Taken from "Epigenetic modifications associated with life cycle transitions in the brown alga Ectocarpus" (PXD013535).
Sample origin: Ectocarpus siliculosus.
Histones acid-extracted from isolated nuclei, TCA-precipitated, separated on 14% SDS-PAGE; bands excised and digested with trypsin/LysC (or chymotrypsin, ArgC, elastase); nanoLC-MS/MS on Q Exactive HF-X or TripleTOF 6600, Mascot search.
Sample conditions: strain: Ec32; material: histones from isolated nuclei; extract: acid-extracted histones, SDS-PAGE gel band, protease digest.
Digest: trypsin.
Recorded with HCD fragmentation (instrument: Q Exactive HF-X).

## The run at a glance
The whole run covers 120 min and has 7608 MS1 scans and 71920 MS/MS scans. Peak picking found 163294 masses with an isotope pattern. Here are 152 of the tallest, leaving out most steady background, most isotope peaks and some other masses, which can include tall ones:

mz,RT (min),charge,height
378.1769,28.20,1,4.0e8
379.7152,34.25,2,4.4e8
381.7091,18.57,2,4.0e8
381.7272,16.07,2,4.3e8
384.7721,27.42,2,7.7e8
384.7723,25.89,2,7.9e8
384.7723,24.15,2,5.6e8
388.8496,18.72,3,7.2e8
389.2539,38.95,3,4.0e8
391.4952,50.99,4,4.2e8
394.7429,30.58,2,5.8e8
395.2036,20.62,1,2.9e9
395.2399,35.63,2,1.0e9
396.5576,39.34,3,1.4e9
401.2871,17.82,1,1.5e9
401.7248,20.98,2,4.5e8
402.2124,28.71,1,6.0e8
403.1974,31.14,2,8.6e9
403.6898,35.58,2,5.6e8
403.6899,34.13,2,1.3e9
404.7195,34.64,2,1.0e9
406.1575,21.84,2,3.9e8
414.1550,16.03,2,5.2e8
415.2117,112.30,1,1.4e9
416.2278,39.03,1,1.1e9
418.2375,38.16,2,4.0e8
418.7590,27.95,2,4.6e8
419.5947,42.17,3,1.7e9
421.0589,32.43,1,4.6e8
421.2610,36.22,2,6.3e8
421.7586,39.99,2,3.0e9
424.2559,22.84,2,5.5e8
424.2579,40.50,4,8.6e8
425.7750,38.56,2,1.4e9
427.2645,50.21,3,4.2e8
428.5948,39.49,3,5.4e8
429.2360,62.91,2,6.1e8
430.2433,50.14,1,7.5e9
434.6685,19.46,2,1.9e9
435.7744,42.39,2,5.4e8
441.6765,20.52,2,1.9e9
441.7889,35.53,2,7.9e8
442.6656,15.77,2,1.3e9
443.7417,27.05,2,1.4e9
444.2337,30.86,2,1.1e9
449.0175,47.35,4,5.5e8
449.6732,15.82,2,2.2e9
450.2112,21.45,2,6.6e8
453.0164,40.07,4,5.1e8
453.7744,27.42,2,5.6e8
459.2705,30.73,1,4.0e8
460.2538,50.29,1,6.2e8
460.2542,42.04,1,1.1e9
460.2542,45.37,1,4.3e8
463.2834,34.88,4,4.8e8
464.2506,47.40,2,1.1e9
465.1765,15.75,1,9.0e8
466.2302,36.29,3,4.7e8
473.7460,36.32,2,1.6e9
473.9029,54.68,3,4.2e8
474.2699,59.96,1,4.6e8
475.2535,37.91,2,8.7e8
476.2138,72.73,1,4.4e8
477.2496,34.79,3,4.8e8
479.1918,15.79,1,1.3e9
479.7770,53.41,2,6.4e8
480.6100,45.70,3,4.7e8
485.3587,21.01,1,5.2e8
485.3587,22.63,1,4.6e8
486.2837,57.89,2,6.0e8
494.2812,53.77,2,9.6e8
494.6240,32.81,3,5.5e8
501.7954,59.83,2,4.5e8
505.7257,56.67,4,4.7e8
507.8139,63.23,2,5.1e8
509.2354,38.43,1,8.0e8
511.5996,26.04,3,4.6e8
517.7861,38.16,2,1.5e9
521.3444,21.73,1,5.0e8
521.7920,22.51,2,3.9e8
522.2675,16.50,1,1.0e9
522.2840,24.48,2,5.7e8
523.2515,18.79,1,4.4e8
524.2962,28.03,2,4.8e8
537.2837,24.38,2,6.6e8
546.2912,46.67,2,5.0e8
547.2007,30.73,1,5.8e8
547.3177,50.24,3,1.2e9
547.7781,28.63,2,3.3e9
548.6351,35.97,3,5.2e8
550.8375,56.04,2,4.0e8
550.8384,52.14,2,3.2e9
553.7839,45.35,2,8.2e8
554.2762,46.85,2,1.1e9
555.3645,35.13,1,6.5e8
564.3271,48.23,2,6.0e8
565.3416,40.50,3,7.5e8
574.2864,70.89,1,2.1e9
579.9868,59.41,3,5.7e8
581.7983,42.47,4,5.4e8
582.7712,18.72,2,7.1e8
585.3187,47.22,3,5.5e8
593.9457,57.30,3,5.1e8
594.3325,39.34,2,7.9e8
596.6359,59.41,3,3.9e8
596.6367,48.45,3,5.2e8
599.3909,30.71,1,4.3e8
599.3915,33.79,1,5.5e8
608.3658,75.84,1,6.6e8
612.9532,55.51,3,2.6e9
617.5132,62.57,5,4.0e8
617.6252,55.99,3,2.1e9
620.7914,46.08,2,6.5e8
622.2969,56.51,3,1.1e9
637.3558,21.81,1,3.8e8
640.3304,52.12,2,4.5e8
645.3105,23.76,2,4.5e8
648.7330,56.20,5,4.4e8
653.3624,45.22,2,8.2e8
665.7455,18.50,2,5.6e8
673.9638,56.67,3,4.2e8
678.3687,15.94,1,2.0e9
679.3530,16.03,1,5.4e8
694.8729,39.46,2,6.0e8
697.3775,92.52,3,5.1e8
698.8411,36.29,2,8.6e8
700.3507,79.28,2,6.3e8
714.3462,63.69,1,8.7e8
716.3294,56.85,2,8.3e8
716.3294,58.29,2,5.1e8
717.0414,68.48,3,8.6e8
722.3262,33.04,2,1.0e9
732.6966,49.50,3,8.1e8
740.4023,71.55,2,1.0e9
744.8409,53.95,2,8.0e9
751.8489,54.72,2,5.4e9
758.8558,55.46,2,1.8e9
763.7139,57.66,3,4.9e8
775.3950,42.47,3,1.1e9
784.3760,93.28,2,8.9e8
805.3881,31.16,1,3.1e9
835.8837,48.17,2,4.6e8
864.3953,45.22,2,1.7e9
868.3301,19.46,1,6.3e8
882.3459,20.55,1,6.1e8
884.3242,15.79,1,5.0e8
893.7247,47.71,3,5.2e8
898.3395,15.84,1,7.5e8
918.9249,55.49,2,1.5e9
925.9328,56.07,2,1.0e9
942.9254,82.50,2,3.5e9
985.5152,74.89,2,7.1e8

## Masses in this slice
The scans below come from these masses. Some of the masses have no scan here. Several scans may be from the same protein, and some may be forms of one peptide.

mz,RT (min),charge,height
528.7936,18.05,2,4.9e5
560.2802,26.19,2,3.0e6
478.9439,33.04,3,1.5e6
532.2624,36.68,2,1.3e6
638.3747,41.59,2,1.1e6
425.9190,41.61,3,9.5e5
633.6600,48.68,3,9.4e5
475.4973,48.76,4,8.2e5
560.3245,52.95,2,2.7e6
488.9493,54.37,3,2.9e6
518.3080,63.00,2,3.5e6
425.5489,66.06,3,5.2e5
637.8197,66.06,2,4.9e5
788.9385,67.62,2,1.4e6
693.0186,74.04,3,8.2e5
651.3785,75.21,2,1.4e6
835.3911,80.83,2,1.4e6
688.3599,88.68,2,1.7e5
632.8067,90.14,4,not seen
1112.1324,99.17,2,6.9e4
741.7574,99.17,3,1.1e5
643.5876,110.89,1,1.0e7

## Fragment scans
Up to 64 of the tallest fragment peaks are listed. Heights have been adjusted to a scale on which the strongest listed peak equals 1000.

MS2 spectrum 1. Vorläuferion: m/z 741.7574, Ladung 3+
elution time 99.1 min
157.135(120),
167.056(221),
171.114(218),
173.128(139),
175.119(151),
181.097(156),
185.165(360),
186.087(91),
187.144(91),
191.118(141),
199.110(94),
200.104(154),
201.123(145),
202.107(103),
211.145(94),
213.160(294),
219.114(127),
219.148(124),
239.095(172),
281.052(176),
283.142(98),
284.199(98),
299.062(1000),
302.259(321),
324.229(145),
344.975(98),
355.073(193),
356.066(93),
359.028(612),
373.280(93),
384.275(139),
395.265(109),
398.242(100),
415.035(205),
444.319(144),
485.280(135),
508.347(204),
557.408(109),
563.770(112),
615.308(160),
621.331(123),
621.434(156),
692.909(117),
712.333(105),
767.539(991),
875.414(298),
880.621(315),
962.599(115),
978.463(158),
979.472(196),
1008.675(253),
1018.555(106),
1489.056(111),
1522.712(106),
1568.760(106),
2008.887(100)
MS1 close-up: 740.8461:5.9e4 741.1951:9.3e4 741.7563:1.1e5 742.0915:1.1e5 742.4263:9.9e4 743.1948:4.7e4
Possible peptides:
1. LVANPGC(cam)YPTAAQLPLIALLK (confident)
Ion assignments: 767.539 = y7, 185.165 = a2, 880.621 = y8, 875.414 = b8, 213.160 = b2, 1008.675 = y9, 508.347 = int PLIAL, 621.434 = int PLIALL, 324.229 = int LPL, 444.319 = y4, 384.275 = y7^2, 557.408 = y5, 395.265 = int PLIA, 712.333 = b7, 398.242 = b4, 283.142 = int ANP, 284.199 = b3, 373.280 = y3, 187.144 = y3^2

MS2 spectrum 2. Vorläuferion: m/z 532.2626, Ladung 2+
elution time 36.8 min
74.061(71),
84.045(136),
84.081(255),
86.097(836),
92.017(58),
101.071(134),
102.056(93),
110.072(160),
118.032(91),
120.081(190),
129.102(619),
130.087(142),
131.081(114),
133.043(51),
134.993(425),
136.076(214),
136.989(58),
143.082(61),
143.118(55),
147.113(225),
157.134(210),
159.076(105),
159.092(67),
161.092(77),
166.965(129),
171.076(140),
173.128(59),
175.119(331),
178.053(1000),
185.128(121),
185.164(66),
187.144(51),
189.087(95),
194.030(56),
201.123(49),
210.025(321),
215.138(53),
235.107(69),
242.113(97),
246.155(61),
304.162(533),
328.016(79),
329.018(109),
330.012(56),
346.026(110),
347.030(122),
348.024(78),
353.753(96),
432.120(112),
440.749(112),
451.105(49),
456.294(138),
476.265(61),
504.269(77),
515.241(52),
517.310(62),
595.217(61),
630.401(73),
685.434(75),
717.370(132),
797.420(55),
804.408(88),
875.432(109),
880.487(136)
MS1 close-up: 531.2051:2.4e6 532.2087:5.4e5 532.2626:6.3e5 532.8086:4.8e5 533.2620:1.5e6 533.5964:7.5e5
Possible peptides:
1. STASWGVEAR (fairly confident)
Ion assignments: 175.119 = y1, 171.076 = b2-H2O, 84.045 = imm E-H2O, 717.370 = y6, 875.432 = y8, 242.113 = b3-H2O, 189.087 = b2, 102.056 = imm E, 804.408 = y7, 161.092 = a2, 74.061 = imm T, 159.092 = imm W, 246.155 = y2

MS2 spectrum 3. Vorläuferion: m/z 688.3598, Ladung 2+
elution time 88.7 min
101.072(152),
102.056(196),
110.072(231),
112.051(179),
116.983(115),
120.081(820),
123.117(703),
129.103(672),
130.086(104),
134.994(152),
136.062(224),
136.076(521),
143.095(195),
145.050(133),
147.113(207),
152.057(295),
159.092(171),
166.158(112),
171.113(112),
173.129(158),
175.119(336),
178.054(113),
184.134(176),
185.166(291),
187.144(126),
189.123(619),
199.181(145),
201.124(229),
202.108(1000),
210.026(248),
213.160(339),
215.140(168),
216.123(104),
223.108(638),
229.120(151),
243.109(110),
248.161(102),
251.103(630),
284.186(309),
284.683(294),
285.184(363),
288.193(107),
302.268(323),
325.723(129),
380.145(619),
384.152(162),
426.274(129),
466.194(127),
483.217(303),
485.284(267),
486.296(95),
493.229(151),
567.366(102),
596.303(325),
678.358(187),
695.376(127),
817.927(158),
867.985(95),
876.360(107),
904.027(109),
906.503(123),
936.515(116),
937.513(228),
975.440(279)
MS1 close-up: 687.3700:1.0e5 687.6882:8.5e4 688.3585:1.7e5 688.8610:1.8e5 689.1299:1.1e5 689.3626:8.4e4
Possible peptides: unassigned

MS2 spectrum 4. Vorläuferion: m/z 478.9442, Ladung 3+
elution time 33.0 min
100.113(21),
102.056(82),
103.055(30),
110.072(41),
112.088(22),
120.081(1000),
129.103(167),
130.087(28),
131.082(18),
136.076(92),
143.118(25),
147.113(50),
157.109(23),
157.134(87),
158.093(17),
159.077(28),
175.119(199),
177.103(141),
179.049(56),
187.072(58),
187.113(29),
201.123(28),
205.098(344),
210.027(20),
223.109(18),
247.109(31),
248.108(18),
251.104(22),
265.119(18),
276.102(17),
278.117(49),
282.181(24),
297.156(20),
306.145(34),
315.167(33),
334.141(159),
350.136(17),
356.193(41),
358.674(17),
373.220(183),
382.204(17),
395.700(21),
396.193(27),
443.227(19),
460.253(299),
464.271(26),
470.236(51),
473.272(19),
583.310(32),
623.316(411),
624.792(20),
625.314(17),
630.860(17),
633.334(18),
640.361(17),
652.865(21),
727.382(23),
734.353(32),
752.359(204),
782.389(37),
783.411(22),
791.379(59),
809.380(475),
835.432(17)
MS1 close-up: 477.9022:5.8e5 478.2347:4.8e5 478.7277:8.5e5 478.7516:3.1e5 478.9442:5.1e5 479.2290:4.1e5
Possible peptides:
1. LRESFTTAVVRR (doubtful)
Ion assignments: 120.081 = imm F, 175.119 = y1, 102.056 = imm E, 583.310 = y10^2, 157.109 = y1-H2O, 112.088 = imm R-NH3, 652.865 = y11-NH3^2, 473.272 = parent-NH3^3, 633.334 = b5, 630.860 = b11^2, 835.432 = b7, 382.204 = b3-NH3, 158.093 = y1-NH3
Probably co-isolated: FGEYSPTR, charge 2, m/z 478.73; its peaks: 205.098 = b2, 334.141 = b3, 373.220 = y3, 460.253 = y4, 623.316 = y5, 752.359 = y6, 809.380 = y7

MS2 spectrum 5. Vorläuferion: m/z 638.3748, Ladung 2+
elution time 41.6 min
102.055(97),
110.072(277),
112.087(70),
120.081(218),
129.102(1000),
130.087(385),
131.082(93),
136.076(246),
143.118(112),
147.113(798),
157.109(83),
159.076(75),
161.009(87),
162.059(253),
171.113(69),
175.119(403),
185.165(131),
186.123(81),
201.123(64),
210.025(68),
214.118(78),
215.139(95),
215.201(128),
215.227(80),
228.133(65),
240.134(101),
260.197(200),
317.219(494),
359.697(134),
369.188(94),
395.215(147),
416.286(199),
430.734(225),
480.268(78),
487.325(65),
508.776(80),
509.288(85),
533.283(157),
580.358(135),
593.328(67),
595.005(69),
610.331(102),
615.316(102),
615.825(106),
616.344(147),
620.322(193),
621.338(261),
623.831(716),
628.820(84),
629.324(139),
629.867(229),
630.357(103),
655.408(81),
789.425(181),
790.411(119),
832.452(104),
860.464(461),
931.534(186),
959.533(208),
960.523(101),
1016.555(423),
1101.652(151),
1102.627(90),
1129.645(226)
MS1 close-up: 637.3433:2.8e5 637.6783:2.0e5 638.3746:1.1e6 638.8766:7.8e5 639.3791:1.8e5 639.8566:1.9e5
Possible peptides:
1. RSTIYPAAVGLK (confident)
Ion assignments: 129.102 = y1-H2O, 147.113 = y1, 317.219 = y3, 860.464 = b8, 1016.555 = b10, 130.087 = y1-NH3, 621.338 = b5, 136.076 = imm Y, 629.867 = parent-NH3^2, 1129.645 = b11, 430.734 = b8^2, 959.533 = b9, 260.197 = y2, 416.286 = y4, 931.534 = a9, 789.425 = b7, 395.215 = b7^2, 359.697 = b6^2, 143.118 = int AV-CO, 240.134 = int PAA, 215.139 = int TI, 1102.627 = y11-NH3, 655.408 = y7, 508.776 = b10^2, 480.268 = b9^2, 112.087 = imm R-NH3, 171.113 = int AV, 228.133 = int AVG, 487.325 = y5

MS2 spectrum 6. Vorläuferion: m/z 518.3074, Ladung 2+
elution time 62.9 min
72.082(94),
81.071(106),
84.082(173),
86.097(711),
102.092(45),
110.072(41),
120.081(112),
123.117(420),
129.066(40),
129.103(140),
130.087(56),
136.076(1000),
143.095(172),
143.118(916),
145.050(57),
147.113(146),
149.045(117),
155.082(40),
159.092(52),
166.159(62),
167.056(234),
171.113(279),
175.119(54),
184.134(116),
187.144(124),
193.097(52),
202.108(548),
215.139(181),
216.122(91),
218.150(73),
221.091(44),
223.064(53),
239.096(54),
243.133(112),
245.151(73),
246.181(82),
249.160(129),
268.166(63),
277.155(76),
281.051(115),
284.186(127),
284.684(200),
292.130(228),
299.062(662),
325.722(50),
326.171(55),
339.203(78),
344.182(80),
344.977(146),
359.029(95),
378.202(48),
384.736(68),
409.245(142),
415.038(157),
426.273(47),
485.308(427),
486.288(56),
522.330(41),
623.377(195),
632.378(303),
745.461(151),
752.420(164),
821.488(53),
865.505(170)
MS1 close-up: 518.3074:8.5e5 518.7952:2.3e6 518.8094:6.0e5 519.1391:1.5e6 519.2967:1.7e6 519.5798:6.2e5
Possible peptides:
1. GILETIYVK (confident)
Ion assignments: 136.076 = imm Y, 143.118 = a2, 86.097 = imm L/I, 171.113 = b2, 623.377 = y5, 84.082 = imm K-NH3, 865.505 = y7, 752.420 = y6, 147.113 = y1, 409.245 = y3, 129.103 = y1-H2O, 72.082 = imm V, 246.181 = y2, 344.182 = int LET, 130.087 = y1-NH3, 326.171 = int LET-H2O, 378.202 = int TIY, 522.330 = y4
Probably co-isolated: AGYLFPGIAK, charge 2, m/z 518.80; its peaks: 129.066 = b2, 218.150 = y2, 292.130 = b3, 485.308 = y5, 632.378 = y6, 745.461 = y7

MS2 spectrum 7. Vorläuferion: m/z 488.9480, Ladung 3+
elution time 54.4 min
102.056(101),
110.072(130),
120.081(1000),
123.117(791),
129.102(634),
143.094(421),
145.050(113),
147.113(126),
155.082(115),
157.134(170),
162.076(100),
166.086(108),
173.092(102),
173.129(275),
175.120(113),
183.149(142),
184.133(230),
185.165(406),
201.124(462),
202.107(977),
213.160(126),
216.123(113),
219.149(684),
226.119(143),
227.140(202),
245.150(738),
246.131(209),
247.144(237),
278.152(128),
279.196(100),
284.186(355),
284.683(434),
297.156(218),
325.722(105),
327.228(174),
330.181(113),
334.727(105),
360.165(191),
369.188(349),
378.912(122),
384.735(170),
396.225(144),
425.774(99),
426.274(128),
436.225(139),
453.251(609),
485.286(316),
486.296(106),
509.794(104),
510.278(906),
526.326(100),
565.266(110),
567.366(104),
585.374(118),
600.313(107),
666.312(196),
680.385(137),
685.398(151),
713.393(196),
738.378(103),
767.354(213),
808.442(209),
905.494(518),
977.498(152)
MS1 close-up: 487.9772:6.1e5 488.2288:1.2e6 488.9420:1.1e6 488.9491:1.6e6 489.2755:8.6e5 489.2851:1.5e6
Possible peptides:
1. FVTVLPGAAVPHTR (confident)
Ion assignments: 120.081 = imm F, 510.278 = y4, 219.149 = a2, 453.251 = y9^2, 905.494 = y9, 247.144 = b2, 297.156 = int PGAA, 808.442 = y8, 396.225 = int PGAAV, 226.119 = int PGA, 680.385 = y6, 110.072 = imm H, 175.120 = y1, 330.181 = b3-H2O, 509.794 = y10^2

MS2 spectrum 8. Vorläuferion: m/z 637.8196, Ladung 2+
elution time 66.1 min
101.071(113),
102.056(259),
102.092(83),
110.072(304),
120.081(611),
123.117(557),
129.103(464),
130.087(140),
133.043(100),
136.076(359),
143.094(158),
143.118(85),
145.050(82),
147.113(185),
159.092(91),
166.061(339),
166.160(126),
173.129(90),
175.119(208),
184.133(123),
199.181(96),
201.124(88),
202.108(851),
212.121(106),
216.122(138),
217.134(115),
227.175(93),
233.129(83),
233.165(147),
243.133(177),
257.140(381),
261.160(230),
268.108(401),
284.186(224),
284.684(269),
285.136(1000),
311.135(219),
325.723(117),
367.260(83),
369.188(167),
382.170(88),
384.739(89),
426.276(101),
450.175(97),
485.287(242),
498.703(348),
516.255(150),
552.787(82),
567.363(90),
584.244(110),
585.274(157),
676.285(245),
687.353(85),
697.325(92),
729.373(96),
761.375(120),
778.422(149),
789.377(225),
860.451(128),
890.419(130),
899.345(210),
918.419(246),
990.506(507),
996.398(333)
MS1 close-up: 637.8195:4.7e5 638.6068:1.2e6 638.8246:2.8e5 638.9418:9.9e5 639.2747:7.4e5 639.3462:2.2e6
Possible peptides:
1. FHPDWGQLFK (fairly confident)
Ion assignments: 285.136 = b2, 120.081 = imm F, 990.506 = y8, 129.103 = y1-H2O, 257.140 = a2, 110.072 = imm H, 147.113 = y1, 778.422 = y6, 130.087 = y1-NH3, 101.071 = imm Q, 584.244 = int PDWGQ, 159.092 = imm W

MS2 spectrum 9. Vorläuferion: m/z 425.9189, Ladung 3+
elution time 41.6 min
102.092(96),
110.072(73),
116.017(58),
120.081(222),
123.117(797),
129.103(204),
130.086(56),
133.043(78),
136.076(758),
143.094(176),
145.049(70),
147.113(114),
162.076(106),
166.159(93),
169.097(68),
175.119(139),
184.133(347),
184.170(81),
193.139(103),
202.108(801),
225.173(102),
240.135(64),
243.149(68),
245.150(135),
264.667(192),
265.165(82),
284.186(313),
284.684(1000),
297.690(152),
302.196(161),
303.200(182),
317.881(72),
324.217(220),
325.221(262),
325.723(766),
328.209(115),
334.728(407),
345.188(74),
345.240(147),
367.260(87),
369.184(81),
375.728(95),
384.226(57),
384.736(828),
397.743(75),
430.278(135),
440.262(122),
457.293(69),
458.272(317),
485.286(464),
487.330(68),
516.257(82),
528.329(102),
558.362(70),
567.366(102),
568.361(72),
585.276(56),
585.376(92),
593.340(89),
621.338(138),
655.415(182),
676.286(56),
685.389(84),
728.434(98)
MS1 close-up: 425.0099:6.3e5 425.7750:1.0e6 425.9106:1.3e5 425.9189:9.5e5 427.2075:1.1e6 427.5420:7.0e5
The same neutral mass as scan 5, in a different charge state and at about the same time. Shared peaks include scan 5's b5, y1, y5 and y7.
Possible peptides:
1. RSTIYPAAVGLK (confident)
Ion assignments: 136.076 = imm Y, 458.272 = b4, 129.103 = y1-H2O, 655.415 = y7, 621.338 = b5, 430.278 = a4, 440.262 = b4-H2O, 328.209 = y7^2, 147.113 = y1, 593.340 = a5, 345.188 = b3, 558.362 = y6, 487.330 = y5, 130.086 = y1-NH3

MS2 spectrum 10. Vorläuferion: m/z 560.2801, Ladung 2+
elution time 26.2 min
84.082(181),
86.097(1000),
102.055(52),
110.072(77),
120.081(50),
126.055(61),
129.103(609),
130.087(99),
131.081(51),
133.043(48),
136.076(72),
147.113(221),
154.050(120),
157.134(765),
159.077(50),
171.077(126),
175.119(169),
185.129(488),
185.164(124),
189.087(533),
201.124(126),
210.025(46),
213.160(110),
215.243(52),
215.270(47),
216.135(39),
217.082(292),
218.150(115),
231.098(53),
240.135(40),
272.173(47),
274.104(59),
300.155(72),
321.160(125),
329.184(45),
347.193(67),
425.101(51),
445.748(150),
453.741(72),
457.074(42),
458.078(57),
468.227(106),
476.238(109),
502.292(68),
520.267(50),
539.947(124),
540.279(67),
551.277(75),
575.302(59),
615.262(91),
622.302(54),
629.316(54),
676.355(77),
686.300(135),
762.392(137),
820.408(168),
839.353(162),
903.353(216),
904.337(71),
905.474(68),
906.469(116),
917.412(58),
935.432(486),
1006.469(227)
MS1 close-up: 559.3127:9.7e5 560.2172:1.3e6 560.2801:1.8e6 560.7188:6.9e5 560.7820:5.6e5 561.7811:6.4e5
Possible peptides:
1. LADGSTVEEAK (confident)
Ion assignments: 86.097 = imm L/I, 157.134 = a2, 129.103 = y1-H2O, 189.087 = int ST, 185.129 = b2, 935.432 = y9, 1006.469 = y10, 147.113 = y1, 84.082 = imm K-NH3, 820.408 = y8, 201.124 = y2-NH3, 171.077 = int ST-H2O, 218.150 = y2, 476.238 = y4, 130.087 = y1-NH3, 676.355 = y6, 551.277 = parent-H2O^2, 300.155 = b3, 347.193 = y3, 575.302 = y5, 917.412 = y9-H2O, 102.055 = imm E, 329.184 = y3-H2O

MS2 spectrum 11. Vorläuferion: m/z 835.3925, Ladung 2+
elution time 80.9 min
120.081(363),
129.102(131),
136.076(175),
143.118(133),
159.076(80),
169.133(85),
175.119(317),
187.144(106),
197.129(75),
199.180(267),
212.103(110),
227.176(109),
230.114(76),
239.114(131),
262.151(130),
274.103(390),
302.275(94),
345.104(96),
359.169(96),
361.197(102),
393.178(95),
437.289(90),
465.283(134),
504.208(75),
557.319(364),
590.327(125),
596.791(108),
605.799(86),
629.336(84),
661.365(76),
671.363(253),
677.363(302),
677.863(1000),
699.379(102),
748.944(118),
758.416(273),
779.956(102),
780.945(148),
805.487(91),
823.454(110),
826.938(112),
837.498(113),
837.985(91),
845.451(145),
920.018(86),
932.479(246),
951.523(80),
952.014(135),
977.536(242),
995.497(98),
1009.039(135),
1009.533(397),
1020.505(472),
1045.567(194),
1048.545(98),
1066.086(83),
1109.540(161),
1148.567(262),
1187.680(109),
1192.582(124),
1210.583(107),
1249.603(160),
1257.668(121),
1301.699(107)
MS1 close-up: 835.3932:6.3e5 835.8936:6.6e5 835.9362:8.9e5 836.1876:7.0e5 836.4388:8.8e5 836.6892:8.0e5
Possible peptides:
1. TGDFTQWYNPVWR (confident)
Ion assignments: 1020.505 = y7, 274.103 = b3, 557.319 = y4, 120.081 = imm F, 175.119 = y1, 1148.567 = y8, 671.363 = y5, 136.076 = imm Y, 1249.603 = y9, 361.197 = y2, 159.076 = b2, 504.208 = b5-H2O

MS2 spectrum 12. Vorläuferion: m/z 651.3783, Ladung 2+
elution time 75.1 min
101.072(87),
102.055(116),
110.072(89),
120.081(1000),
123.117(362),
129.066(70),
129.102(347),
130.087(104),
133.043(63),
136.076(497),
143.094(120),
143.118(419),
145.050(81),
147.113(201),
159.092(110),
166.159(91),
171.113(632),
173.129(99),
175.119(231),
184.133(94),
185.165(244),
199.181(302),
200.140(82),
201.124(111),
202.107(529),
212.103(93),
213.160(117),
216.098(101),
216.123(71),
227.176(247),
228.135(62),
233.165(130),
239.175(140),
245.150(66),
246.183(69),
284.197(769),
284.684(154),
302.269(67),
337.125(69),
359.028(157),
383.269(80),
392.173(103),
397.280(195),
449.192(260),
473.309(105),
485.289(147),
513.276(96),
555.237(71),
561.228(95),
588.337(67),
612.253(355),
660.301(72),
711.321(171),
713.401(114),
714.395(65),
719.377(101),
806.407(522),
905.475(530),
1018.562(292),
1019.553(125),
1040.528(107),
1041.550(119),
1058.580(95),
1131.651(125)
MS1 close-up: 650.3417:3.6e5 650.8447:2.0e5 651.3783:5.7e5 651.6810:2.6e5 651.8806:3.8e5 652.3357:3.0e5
Possible peptides:
1. AVILVSMDNLVK (confident)
Ion assignments: 284.197 = b3, 171.113 = b2, 905.475 = y8, 806.407 = y7, 143.118 = a2, 129.102 = y1-H2O, 1018.562 = y9, 147.113 = y1, 397.280 = b4, 1131.651 = y10, 473.309 = y4, 130.087 = y1-NH3, 719.377 = y6, 246.183 = y2, 588.337 = y5

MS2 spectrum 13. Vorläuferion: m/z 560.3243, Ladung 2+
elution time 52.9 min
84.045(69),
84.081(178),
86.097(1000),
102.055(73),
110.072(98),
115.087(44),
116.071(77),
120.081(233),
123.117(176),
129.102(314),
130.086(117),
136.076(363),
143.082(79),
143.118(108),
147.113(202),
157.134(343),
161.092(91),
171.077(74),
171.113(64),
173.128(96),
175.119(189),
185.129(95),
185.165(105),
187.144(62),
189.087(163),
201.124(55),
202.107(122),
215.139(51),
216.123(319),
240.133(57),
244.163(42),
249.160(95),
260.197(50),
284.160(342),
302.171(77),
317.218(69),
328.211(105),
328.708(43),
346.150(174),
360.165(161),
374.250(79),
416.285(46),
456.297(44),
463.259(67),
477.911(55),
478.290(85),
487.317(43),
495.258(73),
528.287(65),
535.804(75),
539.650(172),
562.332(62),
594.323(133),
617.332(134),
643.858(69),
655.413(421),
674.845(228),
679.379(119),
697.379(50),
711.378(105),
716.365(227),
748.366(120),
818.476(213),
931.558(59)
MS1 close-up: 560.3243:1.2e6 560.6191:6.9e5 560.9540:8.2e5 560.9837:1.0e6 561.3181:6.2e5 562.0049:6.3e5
Against scan 9, this peptide measures about 156.10 Da lighter. Shared peaks include scan 9's y1, y7 and y7^2. Moved by the same mass: scan 9's b3 to 189.087 (b2 here), b4 to 302.171 (b3 here).
Possible peptides:
1. STIYPAAVGLK (confident)
Ion assignments: 86.097 = imm L/I, 655.413 = y7, 136.076 = imm Y, 284.160 = b3-H2O, 129.102 = y1-H2O, 818.476 = y8, 147.113 = y1, 84.081 = imm K-NH3, 189.087 = b2, 130.086 = y1-NH3, 328.211 = y7^2, 161.092 = a2, 302.171 = b3, 171.077 = b2-H2O, 317.218 = y3, 931.558 = y9, 240.133 = int PAA, 260.197 = y2, 416.285 = y4, 244.163 = y5^2

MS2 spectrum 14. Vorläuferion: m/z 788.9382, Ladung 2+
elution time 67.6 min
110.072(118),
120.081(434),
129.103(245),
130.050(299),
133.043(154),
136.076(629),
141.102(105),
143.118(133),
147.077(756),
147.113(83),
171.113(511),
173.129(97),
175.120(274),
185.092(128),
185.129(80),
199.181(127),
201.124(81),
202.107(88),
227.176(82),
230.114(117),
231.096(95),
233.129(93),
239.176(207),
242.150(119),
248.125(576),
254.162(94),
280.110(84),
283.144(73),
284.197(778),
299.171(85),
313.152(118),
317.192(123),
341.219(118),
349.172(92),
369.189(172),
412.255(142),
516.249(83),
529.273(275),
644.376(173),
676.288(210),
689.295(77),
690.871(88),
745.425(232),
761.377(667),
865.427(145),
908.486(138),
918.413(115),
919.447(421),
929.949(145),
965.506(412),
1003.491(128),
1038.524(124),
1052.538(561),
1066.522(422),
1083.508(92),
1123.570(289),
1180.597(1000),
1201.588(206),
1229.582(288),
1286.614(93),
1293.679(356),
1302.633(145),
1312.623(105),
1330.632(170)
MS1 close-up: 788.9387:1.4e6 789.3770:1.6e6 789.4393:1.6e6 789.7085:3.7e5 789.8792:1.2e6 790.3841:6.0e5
Possible peptides:
1. VAILGASGYTGAELVR (confident)
Ion assignments: 1180.597 = y12, 284.197 = b3, 136.076 = imm Y, 1052.538 = y10, 171.113 = b2, 965.506 = y9, 1293.679 = y13, 1123.570 = y11, 175.120 = y1, 745.425 = y7, 644.376 = y6, 908.486 = y8, 143.118 = a2, 242.150 = int LGA, 230.114 = int TGA

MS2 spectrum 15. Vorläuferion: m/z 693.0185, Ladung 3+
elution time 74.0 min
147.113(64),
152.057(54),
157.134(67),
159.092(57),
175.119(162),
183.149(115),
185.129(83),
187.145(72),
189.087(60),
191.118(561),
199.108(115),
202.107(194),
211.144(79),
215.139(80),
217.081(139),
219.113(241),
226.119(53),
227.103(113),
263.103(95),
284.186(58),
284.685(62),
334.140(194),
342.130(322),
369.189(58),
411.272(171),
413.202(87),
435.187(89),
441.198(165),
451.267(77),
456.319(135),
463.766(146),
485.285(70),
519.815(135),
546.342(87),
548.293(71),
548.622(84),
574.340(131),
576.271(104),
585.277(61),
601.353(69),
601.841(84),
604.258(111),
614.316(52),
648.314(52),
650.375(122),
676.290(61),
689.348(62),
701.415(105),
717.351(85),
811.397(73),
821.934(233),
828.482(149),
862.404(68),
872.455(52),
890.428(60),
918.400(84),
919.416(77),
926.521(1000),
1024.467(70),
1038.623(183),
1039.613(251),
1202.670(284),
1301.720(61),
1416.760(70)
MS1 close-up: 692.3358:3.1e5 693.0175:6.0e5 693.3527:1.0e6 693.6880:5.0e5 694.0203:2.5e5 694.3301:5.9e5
Possible peptides:
1. AFDTPEDVYLPQHILYR (confident)
Ion assignments: 926.521 = y7, 191.118 = a2, 342.130 = int PED, 1202.670 = y9, 1039.613 = y8, 219.113 = b2, 821.934 = y13^2, 334.140 = b3, 441.198 = int PEDV, 175.119 = y1, 463.766 = y7^2, 217.081 = int DT, 183.149 = int LP-CO, 199.108 = int TP, 227.103 = int PE, 604.258 = int PEDVY, 701.415 = y5, 263.103 = int FD, 435.187 = b4, 546.342 = y4-H2O, 717.351 = int PEDVYL, 601.841 = y9^2, 211.144 = int LP, 451.267 = y3, 1416.760 = y11, 1301.720 = y10, 189.087 = int DT-CO, 226.119 = int PQ, 872.455 = y14^2

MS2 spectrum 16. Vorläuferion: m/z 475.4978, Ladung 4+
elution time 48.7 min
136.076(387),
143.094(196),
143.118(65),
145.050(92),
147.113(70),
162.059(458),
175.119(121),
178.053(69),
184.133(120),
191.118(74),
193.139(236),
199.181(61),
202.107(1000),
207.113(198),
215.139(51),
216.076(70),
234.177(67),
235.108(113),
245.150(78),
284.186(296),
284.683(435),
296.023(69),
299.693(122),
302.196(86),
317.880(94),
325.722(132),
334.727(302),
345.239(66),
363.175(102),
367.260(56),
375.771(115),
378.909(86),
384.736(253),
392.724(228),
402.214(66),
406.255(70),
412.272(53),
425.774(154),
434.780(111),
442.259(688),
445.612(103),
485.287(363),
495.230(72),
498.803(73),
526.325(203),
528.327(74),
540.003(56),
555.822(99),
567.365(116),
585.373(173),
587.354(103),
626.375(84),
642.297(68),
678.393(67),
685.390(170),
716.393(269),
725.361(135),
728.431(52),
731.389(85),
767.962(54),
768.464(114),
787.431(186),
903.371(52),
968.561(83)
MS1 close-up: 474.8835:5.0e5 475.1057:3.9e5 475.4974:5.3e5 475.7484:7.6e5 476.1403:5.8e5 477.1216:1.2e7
Possible peptides:
1. GSNHVFM(ox)NIVADRLPGR (confident)
Ion assignments: 442.259 = y8^2, 392.724 = y7^2, 299.693 = y5^2, 175.119 = y1, 555.822 = y10^2, 498.803 = y9^2, 495.230 = b5, 642.297 = b6, 903.371 = b8

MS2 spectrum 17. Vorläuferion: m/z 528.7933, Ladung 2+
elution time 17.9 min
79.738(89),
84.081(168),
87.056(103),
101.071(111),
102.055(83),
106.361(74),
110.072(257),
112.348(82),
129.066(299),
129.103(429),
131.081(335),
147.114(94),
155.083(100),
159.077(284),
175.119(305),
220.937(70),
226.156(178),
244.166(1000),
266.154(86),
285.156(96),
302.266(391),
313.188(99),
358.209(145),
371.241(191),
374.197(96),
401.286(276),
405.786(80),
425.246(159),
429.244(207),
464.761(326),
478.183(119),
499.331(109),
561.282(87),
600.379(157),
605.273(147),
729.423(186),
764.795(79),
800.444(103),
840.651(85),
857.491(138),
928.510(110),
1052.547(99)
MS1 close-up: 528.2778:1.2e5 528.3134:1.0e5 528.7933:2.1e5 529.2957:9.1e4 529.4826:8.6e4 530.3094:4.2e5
Possible peptides:
1. GAAGAETKPVR (confident)
Ion assignments: 464.761 = y9^2, 175.119 = y1, 129.066 = b2, 429.244 = y8^2, 371.241 = y3, 729.423 = y6, 84.081 = imm K-NH3, 600.379 = y5, 857.491 = y8, 101.071 = a2, 928.510 = y9, 499.331 = y4, 102.055 = imm E

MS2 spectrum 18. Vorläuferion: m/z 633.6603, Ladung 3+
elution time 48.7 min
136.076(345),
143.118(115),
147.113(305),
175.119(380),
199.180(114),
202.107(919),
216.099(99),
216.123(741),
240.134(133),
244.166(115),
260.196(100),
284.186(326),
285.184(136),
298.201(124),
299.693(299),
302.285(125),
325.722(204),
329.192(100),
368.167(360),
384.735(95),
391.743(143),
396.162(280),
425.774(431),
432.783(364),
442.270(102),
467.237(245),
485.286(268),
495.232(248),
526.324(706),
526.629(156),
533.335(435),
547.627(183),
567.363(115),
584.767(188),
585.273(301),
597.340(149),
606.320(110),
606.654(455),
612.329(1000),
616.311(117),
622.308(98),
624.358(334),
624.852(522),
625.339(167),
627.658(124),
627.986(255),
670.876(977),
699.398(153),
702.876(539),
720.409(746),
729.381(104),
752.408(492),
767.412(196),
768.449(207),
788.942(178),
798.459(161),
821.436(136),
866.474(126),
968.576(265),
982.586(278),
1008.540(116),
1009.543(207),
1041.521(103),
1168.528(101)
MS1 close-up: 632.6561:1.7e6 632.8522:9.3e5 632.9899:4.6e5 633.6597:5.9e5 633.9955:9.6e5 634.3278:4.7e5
The same neutral mass as scan 16, in a different charge state and at about the same time. Shared peaks include scan 16's b5, y1 and y5^2.
Possible peptides:
1. GSNHVFM(ox)NIVADRLPGR (fairly confident)
Ion assignments: 612.329 = parent-CH4SO^3, 670.876 = y12-CH4SO^2, 720.409 = y13-CH4SO^2, 702.876 = y12^2, 752.408 = y13^2, 175.119 = y1, 368.167 = a4, 585.273 = b11-NH3^2, 299.693 = y5^2, 396.162 = b4, 627.986 = parent-NH3^3, 495.232 = b5, 467.237 = a5, 767.412 = y7-NH3, 547.627 = y14^3, 627.658 = parent-H2O^3, 329.192 = y3

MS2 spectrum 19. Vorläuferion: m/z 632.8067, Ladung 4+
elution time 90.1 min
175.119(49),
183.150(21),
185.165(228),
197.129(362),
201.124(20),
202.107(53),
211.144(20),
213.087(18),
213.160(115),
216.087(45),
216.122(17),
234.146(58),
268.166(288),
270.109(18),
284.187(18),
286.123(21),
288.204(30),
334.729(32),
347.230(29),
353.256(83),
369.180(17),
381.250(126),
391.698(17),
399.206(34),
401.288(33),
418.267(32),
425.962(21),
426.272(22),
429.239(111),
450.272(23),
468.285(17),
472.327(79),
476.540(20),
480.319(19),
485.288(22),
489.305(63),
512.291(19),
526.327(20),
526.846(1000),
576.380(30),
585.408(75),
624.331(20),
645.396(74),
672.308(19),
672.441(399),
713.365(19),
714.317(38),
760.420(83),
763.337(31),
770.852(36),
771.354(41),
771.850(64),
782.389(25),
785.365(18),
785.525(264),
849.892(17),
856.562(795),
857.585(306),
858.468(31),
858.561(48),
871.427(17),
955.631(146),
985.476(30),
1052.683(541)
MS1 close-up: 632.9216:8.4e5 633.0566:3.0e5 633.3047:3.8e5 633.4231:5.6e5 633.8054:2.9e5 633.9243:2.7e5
Possible peptides: unassigned
Seems to contain ions of: IVPVAISLALLR, charge 2, m/z 632.92; its peaks: 175.119 = y1, 213.160 = b2, 288.204 = y2, 401.288 = y3, 472.327 = y4, 480.319 = b5, 585.408 = y5, 672.441 = y6, 785.525 = y7, 856.562 = y8, 955.631 = y9, 1052.683 = y10

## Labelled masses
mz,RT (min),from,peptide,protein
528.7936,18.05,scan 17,GAAGAETKPVR,NAG-PR
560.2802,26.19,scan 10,LADGSTVEEAK,NAG-PR
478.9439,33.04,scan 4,LRESFTTAVVRR (only a guess),"AS-B, if the peptide is right"
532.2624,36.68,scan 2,STASWGVEAR,AS-B
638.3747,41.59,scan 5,RSTIYPAAVGLK,rps19
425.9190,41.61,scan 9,RSTIYPAAVGLK,rps19
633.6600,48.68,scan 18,GSNHVFM(ox)NIVADRLPGR,NAG-PR
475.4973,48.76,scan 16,GSNHVFM(ox)NIVADRLPGR,NAG-PR
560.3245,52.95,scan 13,STIYPAAVGLK,rps19
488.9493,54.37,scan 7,FVTVLPGAAVPHTR,NAG-PR
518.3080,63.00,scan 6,GILETIYVK,NAG-PR
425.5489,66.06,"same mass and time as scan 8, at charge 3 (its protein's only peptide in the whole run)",FHPDWGQLFK,5'-nucleotidase (D7FMF3) (rests on one peptide)
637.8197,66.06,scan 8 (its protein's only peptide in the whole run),FHPDWGQLFK,5'-nucleotidase (D7FMF3) (rests on one peptide)
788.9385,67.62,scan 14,VAILGASGYTGAELVR,NAG-PR
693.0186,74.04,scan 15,AFDTPEDVYLPQHILYR,AS-B
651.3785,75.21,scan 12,AVILVSMDNLVK,NAG-PR
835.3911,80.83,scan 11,TGDFTQWYNPVWR,AS-B
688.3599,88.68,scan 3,unknown,-
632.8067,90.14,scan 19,unknown,-
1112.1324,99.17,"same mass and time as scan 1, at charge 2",LVANPGC(cam)YPTAAQLPLIALLK,NAG-PR
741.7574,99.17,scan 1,LVANPGC(cam)YPTAAQLPLIALLK,NAG-PR
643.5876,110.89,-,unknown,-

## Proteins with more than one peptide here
- Scans 1, 6, 7, 10, 12, 14, 16, 17 and 18: 8 peptides of N-acetyl-gamma-glutamyl-phosphate reductase (NAG-PR, D8LSF8). These scans cover residues 2-28, 152-172, 250-269, 281-294 and 298-326 of its 355 residues.
- Scans 2, 11 and 15: 3 peptides of asparagine synthase (glutamine-hydrolyzing) (AS-B, D7FL91). These scans cover residues 186-198, 391-400 and 435-451 of its 580 residues. Scan 4 may belong here too.
- Scans 5, 9 and 13: 2 peptides of Small ribosomal subunit protein uS19c (rps19, E6ZER8). These scans cover residues 32-43 of its 87 residues.